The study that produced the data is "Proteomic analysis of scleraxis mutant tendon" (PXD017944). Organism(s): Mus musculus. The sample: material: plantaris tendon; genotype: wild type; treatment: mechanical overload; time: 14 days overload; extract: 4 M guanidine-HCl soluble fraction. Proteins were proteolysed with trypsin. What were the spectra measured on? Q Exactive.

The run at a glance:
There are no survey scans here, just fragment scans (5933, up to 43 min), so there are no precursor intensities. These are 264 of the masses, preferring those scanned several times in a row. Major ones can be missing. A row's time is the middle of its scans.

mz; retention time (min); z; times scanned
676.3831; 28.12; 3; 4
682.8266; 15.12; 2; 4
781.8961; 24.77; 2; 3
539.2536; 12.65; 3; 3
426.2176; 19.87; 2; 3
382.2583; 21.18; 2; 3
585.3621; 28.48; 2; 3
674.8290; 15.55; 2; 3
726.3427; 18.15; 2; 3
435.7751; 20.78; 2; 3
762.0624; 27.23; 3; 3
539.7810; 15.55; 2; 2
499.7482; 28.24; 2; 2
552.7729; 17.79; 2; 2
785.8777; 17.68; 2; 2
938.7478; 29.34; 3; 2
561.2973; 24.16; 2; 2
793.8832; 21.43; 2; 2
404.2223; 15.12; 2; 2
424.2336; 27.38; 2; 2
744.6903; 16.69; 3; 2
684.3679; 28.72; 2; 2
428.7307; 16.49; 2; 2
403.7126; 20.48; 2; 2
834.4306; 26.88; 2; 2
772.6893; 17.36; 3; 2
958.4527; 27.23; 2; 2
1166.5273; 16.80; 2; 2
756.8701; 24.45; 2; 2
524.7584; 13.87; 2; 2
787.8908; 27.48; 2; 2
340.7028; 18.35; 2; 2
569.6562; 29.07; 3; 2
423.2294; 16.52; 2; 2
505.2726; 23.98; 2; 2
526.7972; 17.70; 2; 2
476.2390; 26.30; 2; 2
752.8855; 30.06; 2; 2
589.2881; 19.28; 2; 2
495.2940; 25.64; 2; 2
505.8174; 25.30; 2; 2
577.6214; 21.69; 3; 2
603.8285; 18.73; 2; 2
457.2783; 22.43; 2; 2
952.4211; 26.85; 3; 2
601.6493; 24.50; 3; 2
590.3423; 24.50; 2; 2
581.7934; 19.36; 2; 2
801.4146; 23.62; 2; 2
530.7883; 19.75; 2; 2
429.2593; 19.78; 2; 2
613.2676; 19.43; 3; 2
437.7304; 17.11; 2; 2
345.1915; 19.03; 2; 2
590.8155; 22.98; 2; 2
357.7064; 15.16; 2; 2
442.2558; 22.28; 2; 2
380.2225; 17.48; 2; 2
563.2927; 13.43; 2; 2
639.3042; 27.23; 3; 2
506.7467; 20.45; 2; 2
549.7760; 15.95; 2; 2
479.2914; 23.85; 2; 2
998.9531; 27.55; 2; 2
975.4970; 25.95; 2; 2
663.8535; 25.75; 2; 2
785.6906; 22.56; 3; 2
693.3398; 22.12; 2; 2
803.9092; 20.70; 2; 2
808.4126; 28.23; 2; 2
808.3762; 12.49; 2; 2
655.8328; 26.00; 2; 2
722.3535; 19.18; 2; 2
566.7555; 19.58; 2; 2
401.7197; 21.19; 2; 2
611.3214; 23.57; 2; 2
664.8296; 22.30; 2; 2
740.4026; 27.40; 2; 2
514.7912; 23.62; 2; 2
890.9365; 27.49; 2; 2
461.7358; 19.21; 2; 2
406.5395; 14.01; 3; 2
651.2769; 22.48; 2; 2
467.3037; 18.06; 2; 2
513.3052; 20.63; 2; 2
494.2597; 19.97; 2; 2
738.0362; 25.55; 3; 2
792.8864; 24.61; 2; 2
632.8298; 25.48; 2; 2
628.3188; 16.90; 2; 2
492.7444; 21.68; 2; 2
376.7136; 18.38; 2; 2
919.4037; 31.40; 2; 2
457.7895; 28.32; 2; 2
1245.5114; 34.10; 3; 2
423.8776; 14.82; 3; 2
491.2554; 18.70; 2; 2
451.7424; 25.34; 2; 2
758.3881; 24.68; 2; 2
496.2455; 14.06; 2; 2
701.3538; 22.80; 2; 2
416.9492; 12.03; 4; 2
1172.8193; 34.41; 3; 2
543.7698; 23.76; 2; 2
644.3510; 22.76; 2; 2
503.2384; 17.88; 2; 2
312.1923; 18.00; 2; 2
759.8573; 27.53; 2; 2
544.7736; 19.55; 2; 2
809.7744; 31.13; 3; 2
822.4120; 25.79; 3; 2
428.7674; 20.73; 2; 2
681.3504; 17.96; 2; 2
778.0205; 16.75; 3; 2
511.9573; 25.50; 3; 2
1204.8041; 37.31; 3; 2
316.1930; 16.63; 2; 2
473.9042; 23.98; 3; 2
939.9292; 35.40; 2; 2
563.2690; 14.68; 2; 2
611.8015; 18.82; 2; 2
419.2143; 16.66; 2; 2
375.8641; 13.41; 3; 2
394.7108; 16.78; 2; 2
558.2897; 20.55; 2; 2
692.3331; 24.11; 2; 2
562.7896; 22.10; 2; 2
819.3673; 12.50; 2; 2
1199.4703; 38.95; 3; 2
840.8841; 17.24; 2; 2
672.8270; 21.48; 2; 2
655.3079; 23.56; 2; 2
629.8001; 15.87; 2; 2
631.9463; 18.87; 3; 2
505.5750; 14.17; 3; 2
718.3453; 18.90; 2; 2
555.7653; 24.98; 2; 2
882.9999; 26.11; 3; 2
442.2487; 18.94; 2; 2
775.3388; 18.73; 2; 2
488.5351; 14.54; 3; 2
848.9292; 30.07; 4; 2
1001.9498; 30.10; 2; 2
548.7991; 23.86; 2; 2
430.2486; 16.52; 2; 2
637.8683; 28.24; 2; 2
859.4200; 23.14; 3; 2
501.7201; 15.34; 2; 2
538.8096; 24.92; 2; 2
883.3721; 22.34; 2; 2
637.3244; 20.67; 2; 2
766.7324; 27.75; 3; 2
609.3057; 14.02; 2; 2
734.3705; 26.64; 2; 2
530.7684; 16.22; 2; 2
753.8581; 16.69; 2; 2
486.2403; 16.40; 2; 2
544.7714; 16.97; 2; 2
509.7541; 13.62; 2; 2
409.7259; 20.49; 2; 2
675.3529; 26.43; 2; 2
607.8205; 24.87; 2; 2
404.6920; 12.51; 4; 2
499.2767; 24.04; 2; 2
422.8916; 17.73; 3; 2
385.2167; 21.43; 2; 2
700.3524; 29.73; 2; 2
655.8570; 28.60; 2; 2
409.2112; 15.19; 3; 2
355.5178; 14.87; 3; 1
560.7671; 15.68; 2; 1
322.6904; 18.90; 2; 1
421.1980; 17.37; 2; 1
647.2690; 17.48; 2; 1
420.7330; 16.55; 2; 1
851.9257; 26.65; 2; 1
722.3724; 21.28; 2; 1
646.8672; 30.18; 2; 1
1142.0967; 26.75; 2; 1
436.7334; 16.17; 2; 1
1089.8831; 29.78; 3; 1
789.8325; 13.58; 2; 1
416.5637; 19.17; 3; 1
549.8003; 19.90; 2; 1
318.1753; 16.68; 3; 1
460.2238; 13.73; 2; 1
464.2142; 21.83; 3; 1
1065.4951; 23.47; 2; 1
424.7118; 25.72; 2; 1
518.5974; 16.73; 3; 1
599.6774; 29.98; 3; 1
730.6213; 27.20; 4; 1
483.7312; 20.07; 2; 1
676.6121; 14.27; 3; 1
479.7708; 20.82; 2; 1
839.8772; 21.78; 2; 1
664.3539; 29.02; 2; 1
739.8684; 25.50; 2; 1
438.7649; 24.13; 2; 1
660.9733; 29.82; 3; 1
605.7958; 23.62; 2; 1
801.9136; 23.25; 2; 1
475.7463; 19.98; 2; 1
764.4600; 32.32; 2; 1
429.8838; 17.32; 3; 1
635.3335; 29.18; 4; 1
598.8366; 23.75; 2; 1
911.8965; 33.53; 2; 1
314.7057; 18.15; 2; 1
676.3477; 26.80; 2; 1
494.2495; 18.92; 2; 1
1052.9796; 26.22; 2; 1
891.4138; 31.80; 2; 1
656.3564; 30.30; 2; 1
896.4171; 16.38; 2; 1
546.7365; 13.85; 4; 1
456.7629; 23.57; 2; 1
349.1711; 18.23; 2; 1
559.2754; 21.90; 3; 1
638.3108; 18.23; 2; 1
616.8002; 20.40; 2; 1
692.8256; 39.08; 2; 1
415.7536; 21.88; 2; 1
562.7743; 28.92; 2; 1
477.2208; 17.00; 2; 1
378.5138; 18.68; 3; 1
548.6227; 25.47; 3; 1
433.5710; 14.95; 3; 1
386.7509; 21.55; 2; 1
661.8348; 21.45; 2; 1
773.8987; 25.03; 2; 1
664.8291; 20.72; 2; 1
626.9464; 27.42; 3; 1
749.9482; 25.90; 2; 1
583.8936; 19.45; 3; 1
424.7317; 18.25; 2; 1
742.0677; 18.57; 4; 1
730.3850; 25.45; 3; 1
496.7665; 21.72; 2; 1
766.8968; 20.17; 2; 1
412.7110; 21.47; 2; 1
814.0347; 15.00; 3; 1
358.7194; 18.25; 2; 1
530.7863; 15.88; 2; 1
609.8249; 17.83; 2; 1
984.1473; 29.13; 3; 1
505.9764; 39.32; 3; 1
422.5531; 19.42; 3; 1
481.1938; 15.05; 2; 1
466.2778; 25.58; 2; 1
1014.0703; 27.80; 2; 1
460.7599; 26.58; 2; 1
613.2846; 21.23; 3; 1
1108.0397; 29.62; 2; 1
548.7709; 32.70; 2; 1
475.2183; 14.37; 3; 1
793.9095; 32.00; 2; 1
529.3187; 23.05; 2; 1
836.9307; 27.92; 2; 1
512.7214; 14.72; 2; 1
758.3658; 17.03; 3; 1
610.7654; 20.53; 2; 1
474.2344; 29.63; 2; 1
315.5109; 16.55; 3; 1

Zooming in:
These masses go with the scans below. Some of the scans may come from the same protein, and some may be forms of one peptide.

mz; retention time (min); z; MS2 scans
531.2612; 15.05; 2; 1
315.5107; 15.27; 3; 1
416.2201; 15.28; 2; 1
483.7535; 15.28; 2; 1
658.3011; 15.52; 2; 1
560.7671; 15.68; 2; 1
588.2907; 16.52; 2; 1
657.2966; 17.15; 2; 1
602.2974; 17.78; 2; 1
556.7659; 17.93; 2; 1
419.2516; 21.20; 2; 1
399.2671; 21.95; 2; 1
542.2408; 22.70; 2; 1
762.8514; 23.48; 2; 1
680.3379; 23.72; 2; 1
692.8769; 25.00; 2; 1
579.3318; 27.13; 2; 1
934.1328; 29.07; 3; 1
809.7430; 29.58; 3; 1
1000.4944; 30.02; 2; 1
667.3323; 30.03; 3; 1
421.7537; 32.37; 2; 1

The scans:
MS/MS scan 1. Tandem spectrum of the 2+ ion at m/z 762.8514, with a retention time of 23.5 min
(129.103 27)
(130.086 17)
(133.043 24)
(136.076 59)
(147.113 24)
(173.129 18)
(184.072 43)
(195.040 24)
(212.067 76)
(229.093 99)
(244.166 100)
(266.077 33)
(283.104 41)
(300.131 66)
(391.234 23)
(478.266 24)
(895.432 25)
Possible peptides:
#1 NNAC[Carbamidomethyl]GITNMASFPK (very strong)
Protein: Cathepsin K (Ctsk, P55097)
Peaks accounted for:
y1-H2O	129.10
y1-NH3	130.09
immonium C(cam)	133.04
y1	147.11
b2-NH3	212.07
b2	229.09
y2	244.17
b3-NH3	283.10
b3	300.13
y3	391.23
y4	478.27
y8	895.43

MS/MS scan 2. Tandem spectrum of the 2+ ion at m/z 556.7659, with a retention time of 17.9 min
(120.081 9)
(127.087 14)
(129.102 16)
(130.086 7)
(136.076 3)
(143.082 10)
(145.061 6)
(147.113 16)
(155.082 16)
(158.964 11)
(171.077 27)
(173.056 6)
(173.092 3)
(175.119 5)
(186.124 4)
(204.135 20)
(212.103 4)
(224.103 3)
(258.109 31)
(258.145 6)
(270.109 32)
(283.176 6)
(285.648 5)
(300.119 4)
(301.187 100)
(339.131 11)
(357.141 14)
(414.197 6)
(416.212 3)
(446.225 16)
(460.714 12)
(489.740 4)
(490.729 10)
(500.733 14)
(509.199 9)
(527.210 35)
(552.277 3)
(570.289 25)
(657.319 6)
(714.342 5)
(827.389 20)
Possible peptides:
#1 DGIP[Oxidation]GSPGDPGK (strong)
Protein: Collagen alpha-3(VI) chain (Col6a3, E9PWQ3)
Peaks accounted for:
internal PG-CO	127.09
y1-H2O	129.10
y1-NH3	130.09
internal P[Oxidation]G-CO	143.08
a2	145.06
y1	147.11
internal PG	155.08
internal P[Oxidation]G	171.08
b2	173.06
y2-H2O	186.12
y2	204.14
internal P[Oxidation]GS	258.11
a3	258.15
internal PGD	270.11
y3-H2O	283.18
y6++	285.65
y3	301.19
internal SPGD	357.14
y9++	414.20
y4	416.21
internal P[Oxidation]GSPGD	527.21
y6-H2O	552.28
y6	570.29
y7	657.32
y8	714.34
y9	827.39

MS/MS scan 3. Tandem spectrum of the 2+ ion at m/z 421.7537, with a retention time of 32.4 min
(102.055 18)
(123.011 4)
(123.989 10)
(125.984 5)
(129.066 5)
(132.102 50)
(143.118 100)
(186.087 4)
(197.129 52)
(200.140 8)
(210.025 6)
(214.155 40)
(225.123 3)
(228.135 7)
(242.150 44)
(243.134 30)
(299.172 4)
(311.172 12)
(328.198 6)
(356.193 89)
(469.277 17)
Possible peptides:
#1 [Carbamidomethyl]-LANLIEI (weak)
Protein: Fibromodulin (Fmod, P50608) (or a close relative), if the peptide is right
Peaks accounted for:
immonium E	102.06
y1	132.10
a1	143.12
internal AN	186.09
internal NL-CO	200.14
a2	214.16
internal NL	228.14
b2	242.15
y2-H2O	243.13
internal ANL	299.17
a3	328.20
b3	356.19
b4	469.28

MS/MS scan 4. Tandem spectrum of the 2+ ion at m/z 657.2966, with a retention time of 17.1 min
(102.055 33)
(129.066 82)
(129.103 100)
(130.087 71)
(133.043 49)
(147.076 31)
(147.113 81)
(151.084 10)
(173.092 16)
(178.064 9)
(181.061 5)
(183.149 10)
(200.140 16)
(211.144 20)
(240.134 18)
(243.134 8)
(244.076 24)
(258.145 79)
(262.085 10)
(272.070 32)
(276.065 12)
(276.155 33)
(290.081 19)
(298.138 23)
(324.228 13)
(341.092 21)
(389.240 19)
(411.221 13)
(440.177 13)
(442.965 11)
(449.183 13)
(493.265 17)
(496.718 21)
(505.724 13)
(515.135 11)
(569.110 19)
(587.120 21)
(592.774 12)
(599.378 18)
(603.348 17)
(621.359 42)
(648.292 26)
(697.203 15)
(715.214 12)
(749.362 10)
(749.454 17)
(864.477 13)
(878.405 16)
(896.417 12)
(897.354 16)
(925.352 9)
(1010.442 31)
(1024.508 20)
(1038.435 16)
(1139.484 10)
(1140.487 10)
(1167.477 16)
Possible peptides:
#1 EC[Carbamidomethyl]C[Carbamidomethyl]DKPLLEK with a sodium ion in place of a proton (+21.982 Da); the site is not settled (strong)
Protein: Albumin (ALB, P02769, Bos taurus), a common contaminant
Peaks accounted for:
a1	102.06
y1-H2O	129.10
y1-NH3	130.09
immonium C(cam)	133.04
y1	147.11
internal PL-CO	183.15
internal PL	211.14
internal LE	243.13
y2-H2O	258.15
a2	262.09
b2-H2O	272.07
y2	276.16
b2	290.08
internal PLL	324.23
y3	389.24
b4-H2O	569.11
b4	587.12
y9++	592.77
y5	599.38
precursor-H2O++	648.29
b5-H2O	697.20
b5	715.21
y7	864.48
a7	897.35
b7	925.35
a8	1010.44
y8	1024.51
b8	1038.44
a9	1139.48
a9 iso1	1140.49
b9	1167.48

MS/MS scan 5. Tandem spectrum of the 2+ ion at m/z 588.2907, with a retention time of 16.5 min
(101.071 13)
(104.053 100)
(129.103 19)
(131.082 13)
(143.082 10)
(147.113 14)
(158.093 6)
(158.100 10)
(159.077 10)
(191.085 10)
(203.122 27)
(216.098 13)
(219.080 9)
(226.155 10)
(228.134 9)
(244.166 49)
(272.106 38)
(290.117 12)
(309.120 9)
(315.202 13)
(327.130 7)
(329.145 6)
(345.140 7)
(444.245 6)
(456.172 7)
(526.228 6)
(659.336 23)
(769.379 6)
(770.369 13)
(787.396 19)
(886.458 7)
Possible peptides:
#1 ASMVQSQEAPK (very strong)
Protein: Ribosome-binding protein 1 (Rrbp1, Q99PL5)
Peaks accounted for:
immonium Q	101.07
immonium M	104.05
y1-H2O	129.10
a2	131.08
y1	147.11
b2	159.08
internal SM-CO	191.09
internal QS	216.10
internal SM	219.08
y2-H2O	226.16
internal VQ	228.13
y2	244.17
b3-H2O	272.11
b3	290.12
y3	315.20
internal SQE-H2O	327.13
internal QEA	329.15
internal SQE	345.14
y4	444.25
y6	659.34
y7-H2O	769.38
y7-NH3	770.37
y7	787.40
y8	886.46

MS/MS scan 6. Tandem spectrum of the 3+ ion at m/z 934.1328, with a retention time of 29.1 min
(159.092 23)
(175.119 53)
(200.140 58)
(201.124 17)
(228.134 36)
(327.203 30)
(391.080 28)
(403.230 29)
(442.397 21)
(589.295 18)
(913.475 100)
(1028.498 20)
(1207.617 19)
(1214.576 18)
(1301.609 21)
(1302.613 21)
Possible peptides:
#1 NLVTNQVTENTATISWDPVQADIDR (strong)
Protein: Tenascin-N (Tnn, Q80Z71)
Peaks accounted for:
immonium W	159.09
y1	175.12
a2	200.14
internal VT	201.12
b2	228.13
b3	327.20
y3	403.23
y5	589.30
y8	913.48
y9	1028.50
y10	1214.58
y11	1301.61
y11 iso1	1302.61

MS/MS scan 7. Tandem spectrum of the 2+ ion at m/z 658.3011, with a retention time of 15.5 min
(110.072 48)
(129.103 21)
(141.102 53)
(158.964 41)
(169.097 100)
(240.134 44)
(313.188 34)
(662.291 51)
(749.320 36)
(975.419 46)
Possible peptides:
#1 APATPESPGC[Carbamidomethyl]SNK (strong)
Protein: Tenascin-N (Tnn, Q80Z71)
Peaks accounted for:
y1-H2O	129.10
a2	141.10
b2	169.10
b3	240.13
y6	662.29
y7	749.32
y9	975.42

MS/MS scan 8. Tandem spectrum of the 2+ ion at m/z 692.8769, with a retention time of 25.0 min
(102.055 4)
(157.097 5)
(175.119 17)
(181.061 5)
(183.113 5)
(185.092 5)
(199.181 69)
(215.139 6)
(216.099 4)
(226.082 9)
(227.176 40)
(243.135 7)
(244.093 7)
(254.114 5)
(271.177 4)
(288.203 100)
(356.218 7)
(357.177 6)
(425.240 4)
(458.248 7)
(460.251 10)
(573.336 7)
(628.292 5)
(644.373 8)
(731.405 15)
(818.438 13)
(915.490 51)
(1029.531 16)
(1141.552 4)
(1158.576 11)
Possible peptides:
#1 LLENPSSALGDIR (very strong)
Protein: Cartilage intermediate layer protein 2 (Cilp2, D3Z7H8)
Peaks accounted for:
immonium E	102.06
internal PS-CO	157.10
y1	175.12
internal PS	185.09
a2	199.18
internal LE-CO	215.14
internal EN-CO	216.10
internal EN-H2O	226.08
b2	227.18
internal LE	243.14
internal EN	244.09
y2-NH3	271.18
y2	288.20
b3	356.22
internal LEN	357.18
y9++	458.25
y4	460.25
y5	573.34
y6	644.37
y7	731.41
y8	818.44
y9	915.49
y10	1029.53
y11-NH3	1141.55
y11	1158.58

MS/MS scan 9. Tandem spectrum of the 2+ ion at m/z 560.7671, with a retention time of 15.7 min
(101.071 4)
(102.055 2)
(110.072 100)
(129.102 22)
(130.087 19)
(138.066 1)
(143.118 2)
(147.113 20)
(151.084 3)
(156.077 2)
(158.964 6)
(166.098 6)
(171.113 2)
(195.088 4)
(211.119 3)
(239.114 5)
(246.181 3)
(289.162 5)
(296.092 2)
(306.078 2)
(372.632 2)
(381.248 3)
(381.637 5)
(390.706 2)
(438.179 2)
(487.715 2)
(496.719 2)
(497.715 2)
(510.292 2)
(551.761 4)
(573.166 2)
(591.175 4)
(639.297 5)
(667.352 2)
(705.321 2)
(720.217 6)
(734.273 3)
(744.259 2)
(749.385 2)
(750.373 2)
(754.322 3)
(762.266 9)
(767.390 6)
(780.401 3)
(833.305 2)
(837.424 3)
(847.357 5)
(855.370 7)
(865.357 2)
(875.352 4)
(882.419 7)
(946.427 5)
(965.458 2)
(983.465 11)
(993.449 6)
Possible peptides:
#1 HTDQEELVK with a sodium ion in place of a proton (+21.982 Da); the site is not settled (strong)
Protein: Collagen alpha-3(VI) chain (Col6a3, E9PWQ3)
Peaks accounted for:
immonium Q	101.07
immonium E	102.06
immonium H	110.07
y1-H2O	129.10
y1-NH3	130.09
y1	147.11
a2	211.12
b2	239.11
y2	246.18
b6-H2O++	372.63
b6++	381.64
b7++	438.18
b8++	487.72
y4	510.29
precursor-H2O++	551.76
a6	734.27
b6-H2O	744.26
y6-H2O	749.39
b6	762.27
y6	767.39
a7	847.36
b7	875.35
y7	882.42
y8-H2O	965.46
y8	983.47

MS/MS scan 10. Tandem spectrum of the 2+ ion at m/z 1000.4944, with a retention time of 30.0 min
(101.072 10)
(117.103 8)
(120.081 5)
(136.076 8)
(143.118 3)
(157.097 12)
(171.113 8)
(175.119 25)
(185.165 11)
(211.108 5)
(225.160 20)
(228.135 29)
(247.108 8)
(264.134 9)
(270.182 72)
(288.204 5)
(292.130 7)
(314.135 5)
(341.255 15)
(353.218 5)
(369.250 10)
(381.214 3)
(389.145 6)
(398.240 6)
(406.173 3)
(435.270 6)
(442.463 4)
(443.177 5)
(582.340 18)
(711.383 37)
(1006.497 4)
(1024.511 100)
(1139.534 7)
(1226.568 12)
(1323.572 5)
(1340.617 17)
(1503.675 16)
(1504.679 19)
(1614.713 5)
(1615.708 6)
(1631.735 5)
Possible peptides:
#1 VGLVQYNSDPTDEFFLR (very strong)
Protein: Collagen alpha-3(VI) chain (Col6a3, E9PWQ3)
Peaks accounted for:
immonium Q	101.07
immonium F	120.08
immonium Y	136.08
internal GL-CO	143.12
b2	157.10
internal GL	171.11
y1	175.12
internal VQ	228.14
internal QY-CO	264.13
b3	270.18
y2	288.20
internal QY	292.13
internal DPT	314.14
a4	341.26
b4	369.25
internal GLVQ	398.24
internal QYN	406.17
y3	435.27
internal PTDE	443.18
y4	582.34
y5	711.38
y8-H2O	1006.50
y8	1024.51
y9	1139.53
y10	1226.57
y11	1340.62
y12	1503.68
y12 iso1	1504.68
y13-NH3	1614.71
y13-NH3 iso1	1615.71
y13	1631.74

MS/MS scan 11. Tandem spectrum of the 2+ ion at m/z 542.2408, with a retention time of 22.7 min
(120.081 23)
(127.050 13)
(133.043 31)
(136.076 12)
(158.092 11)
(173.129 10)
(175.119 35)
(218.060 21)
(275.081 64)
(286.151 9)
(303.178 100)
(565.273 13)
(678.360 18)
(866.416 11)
Possible peptides:
#1 C[Carbamidomethyl]GGMLFDQR (very strong)
Protein: Cartilage intermediate layer protein 2 (Cilp2, D3Z7H8)
Peaks accounted for:
immonium F	120.08
a1	133.04
y1-NH3	158.09
y1	175.12
b2	218.06
b3	275.08
y2-NH3	286.15
y2	303.18
y4	565.27
y5	678.36
y7	866.42

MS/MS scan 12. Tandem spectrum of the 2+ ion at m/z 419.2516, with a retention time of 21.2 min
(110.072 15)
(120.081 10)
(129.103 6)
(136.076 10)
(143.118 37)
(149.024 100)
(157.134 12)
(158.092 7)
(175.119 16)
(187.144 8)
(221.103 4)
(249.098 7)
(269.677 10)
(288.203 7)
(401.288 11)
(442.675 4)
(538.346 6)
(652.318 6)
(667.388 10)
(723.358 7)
Possible peptides:
#1 GIEHLLR (very strong)
Protein: Collagen alpha-3(VI) chain (Col6a3, E9PWQ3)
Peaks accounted for:
immonium H	110.07
a2	143.12
y1-NH3	158.09
y1	175.12
y4++	269.68
y2	288.20
y3	401.29
y4	538.35
y5	667.39

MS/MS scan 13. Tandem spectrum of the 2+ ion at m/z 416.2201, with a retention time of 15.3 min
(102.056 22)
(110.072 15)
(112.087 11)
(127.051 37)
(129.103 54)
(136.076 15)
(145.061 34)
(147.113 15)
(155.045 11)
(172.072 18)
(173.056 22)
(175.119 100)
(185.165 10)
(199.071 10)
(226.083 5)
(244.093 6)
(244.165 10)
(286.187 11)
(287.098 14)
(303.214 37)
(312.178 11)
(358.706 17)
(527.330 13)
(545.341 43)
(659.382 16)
Possible peptides:
#1 DGNEIKR (very strong)
Protein: Fibromodulin (Fmod, P50608)
Peaks accounted for:
immonium E	102.06
immonium R-NH3	112.09
a2	145.06
b2-H2O	155.05
internal GN	172.07
b2	173.06
y1	175.12
internal NE-H2O	226.08
internal NE	244.09
y2-NH3	286.19
b3	287.10
y2	303.21
y6++	358.71
y4-H2O	527.33
y4	545.34
y5	659.38

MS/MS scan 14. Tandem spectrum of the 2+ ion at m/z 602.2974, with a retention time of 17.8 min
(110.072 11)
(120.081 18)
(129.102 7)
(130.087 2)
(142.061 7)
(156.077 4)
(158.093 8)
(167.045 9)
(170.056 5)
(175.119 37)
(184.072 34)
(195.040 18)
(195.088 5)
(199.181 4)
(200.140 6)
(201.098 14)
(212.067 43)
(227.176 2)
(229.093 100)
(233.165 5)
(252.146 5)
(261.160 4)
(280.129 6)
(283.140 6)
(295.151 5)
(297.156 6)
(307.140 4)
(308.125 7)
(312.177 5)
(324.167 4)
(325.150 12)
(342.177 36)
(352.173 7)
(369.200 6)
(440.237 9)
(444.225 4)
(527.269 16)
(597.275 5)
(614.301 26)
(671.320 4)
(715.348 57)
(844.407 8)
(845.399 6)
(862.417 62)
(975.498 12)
Possible peptides:
#1 NNLFTSSAGHR (very strong)
Protein: Collagen alpha-3(VI) chain (Col6a3, E9PWQ3)
Peaks accounted for:
immonium H	110.07
immonium F	120.08
y1-NH3	158.09
y1	175.12
internal GH	195.09
a2	201.10
b2-NH3	212.07
b2	229.09
internal LF-CO	233.17
internal LF	261.16
y2-NH3	295.15
y2	312.18
b3-H2O	324.17
b3-NH3	325.15
b3	342.18
y3-NH3	352.17
y3	369.20
y4	440.24
y5	527.27
y6-NH3	597.28
y6	614.30
y7	715.35
y8-H2O	844.41
y8	862.42
y9	975.50

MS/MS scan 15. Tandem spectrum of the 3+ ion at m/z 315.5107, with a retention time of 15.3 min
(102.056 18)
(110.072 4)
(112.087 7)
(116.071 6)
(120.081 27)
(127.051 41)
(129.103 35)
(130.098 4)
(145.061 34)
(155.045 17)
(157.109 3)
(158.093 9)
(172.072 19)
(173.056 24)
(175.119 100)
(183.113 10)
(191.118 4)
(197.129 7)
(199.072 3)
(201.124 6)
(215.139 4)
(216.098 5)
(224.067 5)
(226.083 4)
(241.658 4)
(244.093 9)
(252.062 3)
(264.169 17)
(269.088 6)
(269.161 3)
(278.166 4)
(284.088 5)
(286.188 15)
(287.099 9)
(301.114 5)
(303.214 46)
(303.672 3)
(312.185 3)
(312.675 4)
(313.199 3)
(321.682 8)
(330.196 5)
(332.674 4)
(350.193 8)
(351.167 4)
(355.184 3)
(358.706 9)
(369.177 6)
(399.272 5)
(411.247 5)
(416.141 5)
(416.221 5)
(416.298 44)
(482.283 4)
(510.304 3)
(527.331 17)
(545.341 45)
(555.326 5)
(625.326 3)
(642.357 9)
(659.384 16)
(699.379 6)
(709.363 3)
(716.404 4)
Relative to scan 13, the neutral mass is about 113.08 Da heavier. Shared peaks include scan 13's y1, y2, y4, y5 and y6++.
Possible peptides:
#1 LDGNEIKR (very strong)
Protein: Fibromodulin (Fmod, P50608)
Peaks accounted for:
immonium E	102.06
immonium R-NH3	112.09
internal DG-CO	145.06
y1-H2O	157.11
y1-NH3	158.09
internal GN	172.07
internal DG	173.06
y1	175.12
a2	201.12
internal NE-CO	216.10
internal NE-H2O	226.08
internal NE	244.09
y4-H2O++	264.17
y2-NH3	286.19
internal DGN	287.10
internal GNE	301.11
y2	303.21
y5-NH3++	321.68
y5++	330.20
y6-NH3++	350.19
y6++	358.71
y3-NH3	399.27
internal DGNE	416.14
y7++	416.22
y3	416.30
y4-H2O	527.33
y4	545.34
y5-NH3	642.36
y5	659.38
y6-NH3	699.38
y6	716.40

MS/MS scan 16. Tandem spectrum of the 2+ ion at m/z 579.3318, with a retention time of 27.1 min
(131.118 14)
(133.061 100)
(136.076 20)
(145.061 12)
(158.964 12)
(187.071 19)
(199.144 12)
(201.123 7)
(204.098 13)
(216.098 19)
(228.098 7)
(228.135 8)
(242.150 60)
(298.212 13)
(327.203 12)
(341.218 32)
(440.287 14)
Possible peptides:
#1 IQVVVLSASGAN (strong)
Protein: Basement membrane-specific heparan sulfate proteoglycan core protein (Hspg2, E9PZ16)
Peaks accounted for:
y1	133.06
internal SG	145.06
y2-NH3	187.07
internal VV	199.14
internal LS	201.12
y2	204.10
internal ASG	216.10
internal QV	228.14
b2	242.15
internal VVV	298.21
internal QVV	327.20
b3	341.22
b4	440.29

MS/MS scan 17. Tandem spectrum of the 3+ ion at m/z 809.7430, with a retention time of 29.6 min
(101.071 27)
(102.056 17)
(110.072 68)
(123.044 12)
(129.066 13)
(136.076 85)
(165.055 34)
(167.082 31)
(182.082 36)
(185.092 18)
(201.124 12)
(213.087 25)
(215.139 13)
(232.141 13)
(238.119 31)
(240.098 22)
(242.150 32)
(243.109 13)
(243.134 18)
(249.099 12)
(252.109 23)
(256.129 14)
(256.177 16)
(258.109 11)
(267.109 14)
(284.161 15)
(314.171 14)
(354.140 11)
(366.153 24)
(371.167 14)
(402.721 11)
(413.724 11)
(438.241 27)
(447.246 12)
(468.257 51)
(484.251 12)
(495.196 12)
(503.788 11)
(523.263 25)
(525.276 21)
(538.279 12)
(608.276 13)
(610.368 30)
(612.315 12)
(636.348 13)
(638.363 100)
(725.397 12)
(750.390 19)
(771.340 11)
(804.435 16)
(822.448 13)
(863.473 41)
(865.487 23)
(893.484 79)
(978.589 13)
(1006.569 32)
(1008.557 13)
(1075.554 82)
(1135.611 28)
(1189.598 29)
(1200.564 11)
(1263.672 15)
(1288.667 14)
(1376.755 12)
Possible peptides:
#1 RVPDGLPSALEQLYLEHNNVY (strong)
Protein: Fibromodulin (Fmod, P50608)
Peaks accounted for:
immonium Q	101.07
immonium E	102.06
immonium H	110.07
immonium Y	136.08
internal PS-H2O	167.08
y1	182.08
internal PS	185.09
internal PD	213.09
internal LE-CO	215.14
internal PSA-H2O	238.12
internal EQ-H2O	240.10
internal QL	242.15
internal LE	243.13
internal EH-H2O	249.10
internal HN	252.11
internal PSA	256.13
b2	256.18
internal EQ	258.11
internal EH	267.11
internal ALE	314.17
internal HNN	366.15
b8-H2O++	402.72
b9-H2O++	438.24
b9++	447.25
b4	468.26
internal EHNN	495.20
b10++	503.79
b5	525.28
a6	610.37
b6	638.36
b8-H2O	804.44
b8	822.45
a9	865.49
b9	893.48
b10	1006.57
b11	1135.61
b12	1263.67
b13	1376.76

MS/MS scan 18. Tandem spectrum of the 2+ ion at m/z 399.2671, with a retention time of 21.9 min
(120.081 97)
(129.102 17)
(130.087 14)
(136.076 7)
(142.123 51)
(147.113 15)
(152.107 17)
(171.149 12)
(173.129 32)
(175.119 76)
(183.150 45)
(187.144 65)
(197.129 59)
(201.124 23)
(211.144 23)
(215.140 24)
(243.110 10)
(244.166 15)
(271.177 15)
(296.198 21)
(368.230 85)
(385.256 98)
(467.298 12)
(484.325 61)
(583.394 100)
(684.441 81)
Possible peptides:
#1 ITVVPIR (very strong)
Protein: Tenascin-N (Tnn, Q80Z71)
Peaks accounted for:
internal TV-CO	173.13
y1	175.12
internal PI-CO	183.15
a2	187.14
b2-H2O	197.13
internal TV	201.12
internal PI	211.14
b2	215.14
y2-NH3	271.18
b3-H2O	296.20
y3-NH3	368.23
y3	385.26
y4-NH3	467.30
y4	484.33
y5	583.39
y6	684.44

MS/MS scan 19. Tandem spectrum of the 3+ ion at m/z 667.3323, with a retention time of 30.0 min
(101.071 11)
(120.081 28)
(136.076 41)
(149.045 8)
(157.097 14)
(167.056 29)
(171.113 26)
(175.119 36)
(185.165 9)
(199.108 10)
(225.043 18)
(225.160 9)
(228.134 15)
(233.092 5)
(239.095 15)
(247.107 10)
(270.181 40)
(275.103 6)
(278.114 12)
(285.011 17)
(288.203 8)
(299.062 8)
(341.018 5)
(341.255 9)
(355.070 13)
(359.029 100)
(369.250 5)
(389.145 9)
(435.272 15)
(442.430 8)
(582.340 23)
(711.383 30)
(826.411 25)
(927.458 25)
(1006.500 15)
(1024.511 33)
The same neutral mass as scan 10, at another charge and at about the same time. Shared peaks include that scan's b3, b4, y1, y2, y3, y4, y5 and y8.
Possible peptides:
#1 VGLVQYNSDPTDEFFLR (very strong)
Protein: Collagen alpha-3(VI) chain (Col6a3, E9PWQ3)
Peaks accounted for:
immonium Q	101.07
immonium F	120.08
immonium Y	136.08
b2	157.10
internal GL	171.11
y1	175.12
internal PT	199.11
internal VQ	228.13
b3	270.18
internal YN	278.11
y2	288.20
a4	341.26
b4	369.25
y3	435.27
y4	582.34
y5	711.38
y6	826.41
y7	927.46
y8-H2O	1006.50
y8	1024.51

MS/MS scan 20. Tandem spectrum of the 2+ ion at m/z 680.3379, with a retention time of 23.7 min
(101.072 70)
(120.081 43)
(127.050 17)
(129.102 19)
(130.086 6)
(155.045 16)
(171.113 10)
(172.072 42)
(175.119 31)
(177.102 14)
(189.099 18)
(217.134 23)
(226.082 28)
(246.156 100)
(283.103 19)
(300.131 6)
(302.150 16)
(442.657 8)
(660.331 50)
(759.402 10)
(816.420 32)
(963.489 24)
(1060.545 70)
Possible peptides:
#1 GNQPFGVGLEDAR (very strong)
Protein: Thrombospondin-2 (Thbs2, Q03350)
Peaks accounted for:
immonium Q	101.07
immonium F	120.08
b2-NH3	155.05
internal GL	171.11
b2	172.07
y1	175.12
y2	246.16
b3-NH3	283.10
b3	300.13
internal PFG	302.15
y6	660.33
y7	759.40
y8	816.42
y9	963.49
y10	1060.55

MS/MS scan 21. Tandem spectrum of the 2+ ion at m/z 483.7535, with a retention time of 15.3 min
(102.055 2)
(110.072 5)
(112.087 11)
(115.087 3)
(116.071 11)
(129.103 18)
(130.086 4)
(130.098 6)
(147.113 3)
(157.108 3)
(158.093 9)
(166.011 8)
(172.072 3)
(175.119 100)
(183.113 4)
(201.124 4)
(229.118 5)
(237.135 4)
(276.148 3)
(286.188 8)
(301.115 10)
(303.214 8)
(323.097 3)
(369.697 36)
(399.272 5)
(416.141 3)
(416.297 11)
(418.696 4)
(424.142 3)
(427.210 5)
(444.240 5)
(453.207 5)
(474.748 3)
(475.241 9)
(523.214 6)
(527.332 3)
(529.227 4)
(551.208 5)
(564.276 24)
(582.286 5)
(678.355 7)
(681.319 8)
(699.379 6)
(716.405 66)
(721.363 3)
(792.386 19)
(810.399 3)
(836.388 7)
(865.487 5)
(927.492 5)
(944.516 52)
Against scan 15, the neutral mass is about 21.98 Da heavier. Recurring here: that scan's y1, y2, y3 and y6. Moved by the same mass, divided by the ion's charge: that scan's y7++ to 427.21.
Possible peptides:
#1 LDGNEIKR with a sodium ion in place of a proton (+21.982 Da); the site is not settled (strong)
Protein: Fibromodulin (Fmod, P50608)
Peaks accounted for:
immonium E	102.06
immonium R-NH3	112.09
y1-H2O	157.11
y1-NH3	158.09
internal GN	172.07
y1	175.12
y2-NH3	286.19
internal GNE	301.12
y2	303.21
y3-NH3	399.27
y3	416.30
y7-NH3++	418.70
y7++	427.21
precursor-H2O++	474.75
precursor-NH3++	475.24
a5	523.21
y4-H2O	527.33
b5	551.21
y6-NH3	699.38
y6	716.41
b7	792.39
y7-NH3	836.39

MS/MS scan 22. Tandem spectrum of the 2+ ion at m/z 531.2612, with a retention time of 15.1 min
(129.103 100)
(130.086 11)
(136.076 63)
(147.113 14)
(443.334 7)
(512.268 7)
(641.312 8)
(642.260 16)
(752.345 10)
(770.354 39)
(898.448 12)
Possible peptides:
#1 YKEETIEK plus a sodium ion in place of a proton (+21.982 Da), site not determined (strong)
Protein: Large ribosomal subunit protein uL24 (Rpl26, P61255)
Peaks accounted for:
y1-H2O	129.10
y1-NH3	130.09
immonium Y	136.08
y1	147.11
y4	512.27
y5	641.31
y6-H2O	752.35
y6	770.35
y7	898.45

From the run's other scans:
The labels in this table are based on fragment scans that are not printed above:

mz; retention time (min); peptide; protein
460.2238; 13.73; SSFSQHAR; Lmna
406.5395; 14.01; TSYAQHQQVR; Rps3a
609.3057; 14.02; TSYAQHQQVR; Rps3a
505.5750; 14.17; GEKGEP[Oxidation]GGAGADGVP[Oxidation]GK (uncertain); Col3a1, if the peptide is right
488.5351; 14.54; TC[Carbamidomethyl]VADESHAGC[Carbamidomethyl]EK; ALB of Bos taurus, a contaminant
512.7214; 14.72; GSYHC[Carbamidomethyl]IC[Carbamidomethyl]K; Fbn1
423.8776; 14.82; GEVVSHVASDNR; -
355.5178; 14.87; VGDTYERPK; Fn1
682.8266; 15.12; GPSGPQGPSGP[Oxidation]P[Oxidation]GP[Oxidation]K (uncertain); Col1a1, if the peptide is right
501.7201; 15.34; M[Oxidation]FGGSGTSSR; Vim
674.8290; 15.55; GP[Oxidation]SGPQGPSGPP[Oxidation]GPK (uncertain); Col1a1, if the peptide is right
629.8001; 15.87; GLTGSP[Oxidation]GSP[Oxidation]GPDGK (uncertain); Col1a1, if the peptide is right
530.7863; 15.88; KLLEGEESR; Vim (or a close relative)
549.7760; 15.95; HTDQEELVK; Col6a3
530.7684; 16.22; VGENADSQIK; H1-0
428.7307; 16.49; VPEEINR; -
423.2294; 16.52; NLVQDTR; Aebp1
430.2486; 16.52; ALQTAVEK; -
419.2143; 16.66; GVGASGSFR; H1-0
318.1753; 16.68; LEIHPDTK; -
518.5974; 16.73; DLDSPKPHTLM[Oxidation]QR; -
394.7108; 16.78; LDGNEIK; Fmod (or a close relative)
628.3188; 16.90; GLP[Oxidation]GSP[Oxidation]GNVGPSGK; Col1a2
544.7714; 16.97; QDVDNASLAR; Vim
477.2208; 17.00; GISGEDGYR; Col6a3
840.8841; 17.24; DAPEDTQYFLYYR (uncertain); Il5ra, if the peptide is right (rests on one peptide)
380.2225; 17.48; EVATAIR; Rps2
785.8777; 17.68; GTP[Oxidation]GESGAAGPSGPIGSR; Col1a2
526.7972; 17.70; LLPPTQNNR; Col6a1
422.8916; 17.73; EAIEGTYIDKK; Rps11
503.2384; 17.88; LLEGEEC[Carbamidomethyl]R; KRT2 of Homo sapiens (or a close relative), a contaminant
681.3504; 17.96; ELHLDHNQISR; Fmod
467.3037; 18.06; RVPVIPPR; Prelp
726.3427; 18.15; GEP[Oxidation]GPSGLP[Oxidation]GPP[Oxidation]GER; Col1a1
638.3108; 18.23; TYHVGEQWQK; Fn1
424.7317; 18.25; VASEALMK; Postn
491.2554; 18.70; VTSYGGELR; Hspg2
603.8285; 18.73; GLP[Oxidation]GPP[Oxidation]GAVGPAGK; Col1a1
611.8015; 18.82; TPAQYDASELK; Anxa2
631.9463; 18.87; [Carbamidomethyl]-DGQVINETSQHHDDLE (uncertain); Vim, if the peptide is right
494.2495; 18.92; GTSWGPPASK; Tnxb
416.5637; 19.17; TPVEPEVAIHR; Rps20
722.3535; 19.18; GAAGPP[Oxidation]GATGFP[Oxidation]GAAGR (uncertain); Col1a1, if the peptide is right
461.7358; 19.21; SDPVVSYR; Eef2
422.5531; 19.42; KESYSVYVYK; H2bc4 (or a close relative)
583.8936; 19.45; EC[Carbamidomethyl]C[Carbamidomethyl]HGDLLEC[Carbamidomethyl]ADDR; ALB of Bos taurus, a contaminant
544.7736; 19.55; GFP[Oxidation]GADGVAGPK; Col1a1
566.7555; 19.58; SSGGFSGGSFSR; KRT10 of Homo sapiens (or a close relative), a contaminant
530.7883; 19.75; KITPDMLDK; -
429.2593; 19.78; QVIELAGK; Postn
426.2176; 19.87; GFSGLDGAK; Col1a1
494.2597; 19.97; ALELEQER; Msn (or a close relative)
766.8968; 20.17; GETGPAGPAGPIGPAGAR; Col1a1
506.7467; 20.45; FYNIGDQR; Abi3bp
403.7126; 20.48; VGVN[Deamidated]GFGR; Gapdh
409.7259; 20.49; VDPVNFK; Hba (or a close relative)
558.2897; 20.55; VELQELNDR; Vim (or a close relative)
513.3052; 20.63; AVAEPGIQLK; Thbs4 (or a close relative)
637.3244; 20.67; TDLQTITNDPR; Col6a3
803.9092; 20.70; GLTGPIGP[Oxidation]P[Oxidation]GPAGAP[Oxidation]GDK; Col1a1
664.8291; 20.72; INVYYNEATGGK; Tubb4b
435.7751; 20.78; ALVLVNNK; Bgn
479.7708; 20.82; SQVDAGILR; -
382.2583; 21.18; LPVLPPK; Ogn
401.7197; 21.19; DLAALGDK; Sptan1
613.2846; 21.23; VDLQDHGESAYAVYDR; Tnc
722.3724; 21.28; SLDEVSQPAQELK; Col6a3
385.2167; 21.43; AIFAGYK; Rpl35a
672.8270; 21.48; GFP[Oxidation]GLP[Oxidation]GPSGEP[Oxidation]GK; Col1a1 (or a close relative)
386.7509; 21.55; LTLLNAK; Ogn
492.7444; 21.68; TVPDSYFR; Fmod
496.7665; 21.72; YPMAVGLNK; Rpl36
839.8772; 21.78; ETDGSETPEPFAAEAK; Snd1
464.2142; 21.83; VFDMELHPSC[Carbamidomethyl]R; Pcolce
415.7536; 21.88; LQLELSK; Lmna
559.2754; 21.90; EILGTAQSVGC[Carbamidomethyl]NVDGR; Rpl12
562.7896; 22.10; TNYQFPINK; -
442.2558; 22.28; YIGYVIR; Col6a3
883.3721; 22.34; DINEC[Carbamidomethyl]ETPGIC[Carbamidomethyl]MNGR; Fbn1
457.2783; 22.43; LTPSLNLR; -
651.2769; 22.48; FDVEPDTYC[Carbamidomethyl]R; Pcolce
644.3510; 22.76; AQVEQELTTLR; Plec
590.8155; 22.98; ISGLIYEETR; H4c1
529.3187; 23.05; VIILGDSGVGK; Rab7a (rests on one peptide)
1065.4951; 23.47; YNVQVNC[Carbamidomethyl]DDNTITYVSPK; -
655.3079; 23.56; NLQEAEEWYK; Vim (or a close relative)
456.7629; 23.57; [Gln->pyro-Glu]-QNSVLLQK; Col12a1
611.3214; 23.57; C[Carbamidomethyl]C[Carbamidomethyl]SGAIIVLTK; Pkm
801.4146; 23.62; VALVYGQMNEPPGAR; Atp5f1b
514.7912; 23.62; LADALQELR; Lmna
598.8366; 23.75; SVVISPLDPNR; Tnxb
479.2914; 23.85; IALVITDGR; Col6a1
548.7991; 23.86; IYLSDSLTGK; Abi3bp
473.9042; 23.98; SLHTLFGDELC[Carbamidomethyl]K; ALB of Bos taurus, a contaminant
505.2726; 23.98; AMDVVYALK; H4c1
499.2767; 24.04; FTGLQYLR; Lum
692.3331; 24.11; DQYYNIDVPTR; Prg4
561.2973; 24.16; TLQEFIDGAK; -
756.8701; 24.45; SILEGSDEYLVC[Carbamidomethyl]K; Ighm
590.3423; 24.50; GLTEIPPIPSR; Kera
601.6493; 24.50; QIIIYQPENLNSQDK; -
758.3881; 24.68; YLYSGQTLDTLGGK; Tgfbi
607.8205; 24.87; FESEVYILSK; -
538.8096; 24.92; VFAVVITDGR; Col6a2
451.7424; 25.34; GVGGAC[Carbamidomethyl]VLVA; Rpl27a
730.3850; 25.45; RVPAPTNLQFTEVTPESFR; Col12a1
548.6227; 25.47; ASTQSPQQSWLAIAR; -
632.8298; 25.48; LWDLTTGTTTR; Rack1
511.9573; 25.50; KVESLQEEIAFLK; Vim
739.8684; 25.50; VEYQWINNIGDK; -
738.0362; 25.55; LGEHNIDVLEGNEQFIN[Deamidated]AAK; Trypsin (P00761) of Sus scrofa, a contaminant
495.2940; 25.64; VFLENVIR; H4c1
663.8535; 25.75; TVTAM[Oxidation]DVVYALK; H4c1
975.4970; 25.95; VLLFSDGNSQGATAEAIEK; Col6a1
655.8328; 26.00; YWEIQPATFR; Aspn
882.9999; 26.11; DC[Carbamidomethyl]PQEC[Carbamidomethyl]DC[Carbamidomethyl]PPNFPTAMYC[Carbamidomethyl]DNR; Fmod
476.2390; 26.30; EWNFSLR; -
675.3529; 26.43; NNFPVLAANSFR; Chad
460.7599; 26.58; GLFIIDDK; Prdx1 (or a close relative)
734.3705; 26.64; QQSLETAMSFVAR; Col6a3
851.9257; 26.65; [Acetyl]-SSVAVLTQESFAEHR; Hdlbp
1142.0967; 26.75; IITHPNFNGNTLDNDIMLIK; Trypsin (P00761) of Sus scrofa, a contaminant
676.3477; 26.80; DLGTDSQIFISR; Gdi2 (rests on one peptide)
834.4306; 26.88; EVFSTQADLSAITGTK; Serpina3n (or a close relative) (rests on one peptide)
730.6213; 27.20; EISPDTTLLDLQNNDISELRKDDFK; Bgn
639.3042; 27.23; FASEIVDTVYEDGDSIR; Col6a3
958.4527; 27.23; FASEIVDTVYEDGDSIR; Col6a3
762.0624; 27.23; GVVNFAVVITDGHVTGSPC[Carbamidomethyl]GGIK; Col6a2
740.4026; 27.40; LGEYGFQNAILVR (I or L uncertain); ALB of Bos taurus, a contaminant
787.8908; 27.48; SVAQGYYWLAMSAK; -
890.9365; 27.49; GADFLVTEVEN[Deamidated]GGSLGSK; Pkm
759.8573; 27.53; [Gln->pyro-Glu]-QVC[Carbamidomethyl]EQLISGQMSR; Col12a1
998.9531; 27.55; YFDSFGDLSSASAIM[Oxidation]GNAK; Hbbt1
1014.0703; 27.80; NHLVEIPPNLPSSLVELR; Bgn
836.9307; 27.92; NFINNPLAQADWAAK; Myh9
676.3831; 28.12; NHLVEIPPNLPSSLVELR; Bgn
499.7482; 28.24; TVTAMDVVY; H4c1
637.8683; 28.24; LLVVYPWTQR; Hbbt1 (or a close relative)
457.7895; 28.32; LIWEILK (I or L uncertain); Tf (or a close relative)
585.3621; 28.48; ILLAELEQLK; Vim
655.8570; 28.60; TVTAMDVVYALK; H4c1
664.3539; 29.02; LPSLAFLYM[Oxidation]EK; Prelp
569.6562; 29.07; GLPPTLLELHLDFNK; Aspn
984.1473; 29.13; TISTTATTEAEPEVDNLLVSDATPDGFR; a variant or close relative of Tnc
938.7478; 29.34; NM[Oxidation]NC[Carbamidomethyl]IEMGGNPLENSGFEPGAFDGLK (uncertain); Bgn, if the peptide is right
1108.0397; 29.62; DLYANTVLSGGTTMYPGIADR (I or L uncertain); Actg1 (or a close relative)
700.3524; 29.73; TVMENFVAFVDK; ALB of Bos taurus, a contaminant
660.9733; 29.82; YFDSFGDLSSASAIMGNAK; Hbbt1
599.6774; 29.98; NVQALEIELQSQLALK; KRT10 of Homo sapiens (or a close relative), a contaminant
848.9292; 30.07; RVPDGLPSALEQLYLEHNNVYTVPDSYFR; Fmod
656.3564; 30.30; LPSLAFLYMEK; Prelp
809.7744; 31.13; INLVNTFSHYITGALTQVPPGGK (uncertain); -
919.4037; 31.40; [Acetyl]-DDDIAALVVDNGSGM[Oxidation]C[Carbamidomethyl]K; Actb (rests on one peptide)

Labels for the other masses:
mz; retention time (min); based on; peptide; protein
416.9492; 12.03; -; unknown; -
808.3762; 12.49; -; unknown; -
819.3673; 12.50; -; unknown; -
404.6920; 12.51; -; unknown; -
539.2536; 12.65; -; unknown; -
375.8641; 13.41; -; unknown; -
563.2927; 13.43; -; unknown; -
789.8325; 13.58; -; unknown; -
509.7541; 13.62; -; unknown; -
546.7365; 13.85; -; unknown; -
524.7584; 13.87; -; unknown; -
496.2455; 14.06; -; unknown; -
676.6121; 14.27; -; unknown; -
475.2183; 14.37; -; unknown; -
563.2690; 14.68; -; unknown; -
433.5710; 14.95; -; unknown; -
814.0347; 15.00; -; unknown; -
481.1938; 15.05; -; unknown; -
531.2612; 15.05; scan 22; YKEETIEK with a sodium ion in place of a proton (+21.982 Da) (unlocalised); Rpl26
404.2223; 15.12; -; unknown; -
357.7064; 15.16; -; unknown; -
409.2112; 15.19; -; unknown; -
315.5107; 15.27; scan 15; LDGNEIKR; Fmod
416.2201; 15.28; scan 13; DGNEIKR; Fmod
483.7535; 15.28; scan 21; LDGNEIKR with a sodium ion in place of a proton (+21.982 Da); the site is not settled; Fmod
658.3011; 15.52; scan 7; APATPESPGC[Carbamidomethyl]SNK; Tnn
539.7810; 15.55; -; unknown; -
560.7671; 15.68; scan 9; HTDQEELVK, carrying a sodium ion in place of a proton (+21.982 Da) at an undetermined site; Col6a3
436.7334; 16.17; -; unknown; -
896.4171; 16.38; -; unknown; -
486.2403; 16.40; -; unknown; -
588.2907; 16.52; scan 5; ASMVQSQEAPK; Rrbp1
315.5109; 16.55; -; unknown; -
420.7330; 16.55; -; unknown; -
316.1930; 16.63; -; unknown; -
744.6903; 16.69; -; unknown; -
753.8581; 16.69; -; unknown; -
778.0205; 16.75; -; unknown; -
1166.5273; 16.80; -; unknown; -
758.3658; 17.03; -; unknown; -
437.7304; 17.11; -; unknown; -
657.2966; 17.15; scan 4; EC[Carbamidomethyl]C[Carbamidomethyl]DKPLLEK plus a sodium ion in place of a proton (+21.982 Da), site not determined; ALB of Bos taurus, a contaminant
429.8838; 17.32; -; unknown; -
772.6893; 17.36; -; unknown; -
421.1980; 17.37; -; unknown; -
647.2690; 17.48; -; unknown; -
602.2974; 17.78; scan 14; NNLFTSSAGHR; Col6a3
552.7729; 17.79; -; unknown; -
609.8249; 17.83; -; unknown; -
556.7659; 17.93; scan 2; DGIP[Oxidation]GSPGDPGK; Col6a3
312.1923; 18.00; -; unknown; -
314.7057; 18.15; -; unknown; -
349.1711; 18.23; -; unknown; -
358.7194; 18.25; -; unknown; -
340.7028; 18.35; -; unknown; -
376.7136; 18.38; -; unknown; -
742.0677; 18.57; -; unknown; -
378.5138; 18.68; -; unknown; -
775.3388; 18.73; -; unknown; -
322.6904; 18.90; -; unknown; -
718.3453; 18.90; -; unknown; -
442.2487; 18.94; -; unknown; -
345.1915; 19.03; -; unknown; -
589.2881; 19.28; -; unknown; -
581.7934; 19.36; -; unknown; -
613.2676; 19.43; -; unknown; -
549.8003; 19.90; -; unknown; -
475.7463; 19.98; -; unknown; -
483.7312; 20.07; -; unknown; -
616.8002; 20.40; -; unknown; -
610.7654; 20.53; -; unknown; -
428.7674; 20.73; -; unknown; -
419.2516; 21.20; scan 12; GIEHLLR; Col6a3
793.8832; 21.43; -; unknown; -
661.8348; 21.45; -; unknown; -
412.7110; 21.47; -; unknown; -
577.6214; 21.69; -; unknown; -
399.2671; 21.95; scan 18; ITVVPIR; Tnn
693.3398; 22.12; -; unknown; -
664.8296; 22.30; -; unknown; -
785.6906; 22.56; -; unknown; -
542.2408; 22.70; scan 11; C[Carbamidomethyl]GGMLFDQR; Cilp2
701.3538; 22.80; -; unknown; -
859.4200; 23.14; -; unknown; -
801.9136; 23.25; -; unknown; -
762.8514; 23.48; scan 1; NNAC[Carbamidomethyl]GITNMASFPK; Ctsk
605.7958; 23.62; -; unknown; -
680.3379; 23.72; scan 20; GNQPFGVGLEDAR; Thbs2
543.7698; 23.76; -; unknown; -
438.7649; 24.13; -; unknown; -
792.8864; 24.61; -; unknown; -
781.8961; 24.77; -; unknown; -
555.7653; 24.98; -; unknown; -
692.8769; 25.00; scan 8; LLENPSSALGDIR; Cilp2
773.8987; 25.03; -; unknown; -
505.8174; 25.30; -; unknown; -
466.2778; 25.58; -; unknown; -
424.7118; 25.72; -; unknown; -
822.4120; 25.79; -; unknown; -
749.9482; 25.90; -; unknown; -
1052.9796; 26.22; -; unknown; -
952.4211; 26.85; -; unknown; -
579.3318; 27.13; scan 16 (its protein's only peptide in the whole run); IQVVVLSASGAN; Hspg2 (rests on one peptide)
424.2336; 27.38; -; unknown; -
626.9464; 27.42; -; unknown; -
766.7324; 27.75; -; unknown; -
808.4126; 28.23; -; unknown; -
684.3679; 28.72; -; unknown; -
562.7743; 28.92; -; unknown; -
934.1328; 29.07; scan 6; NLVTNQVTENTATISWDPVQADIDR; Tnn
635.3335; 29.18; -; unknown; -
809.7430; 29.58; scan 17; RVPDGLPSALEQLYLEHNNVY; Fmod
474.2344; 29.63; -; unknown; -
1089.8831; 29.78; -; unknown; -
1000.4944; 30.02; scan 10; VGLVQYNSDPTDEFFLR; Col6a3
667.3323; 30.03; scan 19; VGLVQYNSDPTDEFFLR; Col6a3
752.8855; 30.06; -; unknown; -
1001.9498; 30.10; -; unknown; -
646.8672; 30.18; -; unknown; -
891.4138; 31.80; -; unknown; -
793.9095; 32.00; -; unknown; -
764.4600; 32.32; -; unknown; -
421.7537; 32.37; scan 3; [Carbamidomethyl]-LANLIEI (uncertain); Fmod (or a close relative), if the peptide is right
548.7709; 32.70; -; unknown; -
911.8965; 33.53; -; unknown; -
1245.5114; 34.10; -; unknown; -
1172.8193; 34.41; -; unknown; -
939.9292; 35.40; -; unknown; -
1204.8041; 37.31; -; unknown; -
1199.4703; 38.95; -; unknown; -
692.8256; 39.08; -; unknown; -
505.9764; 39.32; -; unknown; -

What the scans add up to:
- Scans 2, 9, 10, 12, 14 and 19: 5 peptides of Collagen alpha-3(VI) chain (Col6a3, E9PWQ3). These scans cover residues 533-543, 1369-1377, 1675-1691, 1719-1725 and 2182-2193 of its 3284 residues.
- Scans 6, 7 and 18: 3 peptides of Tenascin-N (Tnn, Q80Z71). These scans cover residues 24-36, 421-427 and 1064-1088 of its 1560 residues.
- Scans 8 and 11: 2 peptides of Cartilage intermediate layer protein 2 (Cilp2, D3Z7H8). These scans cover residues 1001-1009 and 1123-1135 of its 1162 residues.
- Scans 13, 15, 17 and 21: 3 peptides of Fibromodulin (Fmod, P50608). These scans cover residues 237-257 and 350-357 of its 376 residues. Scan 3 may belong here too.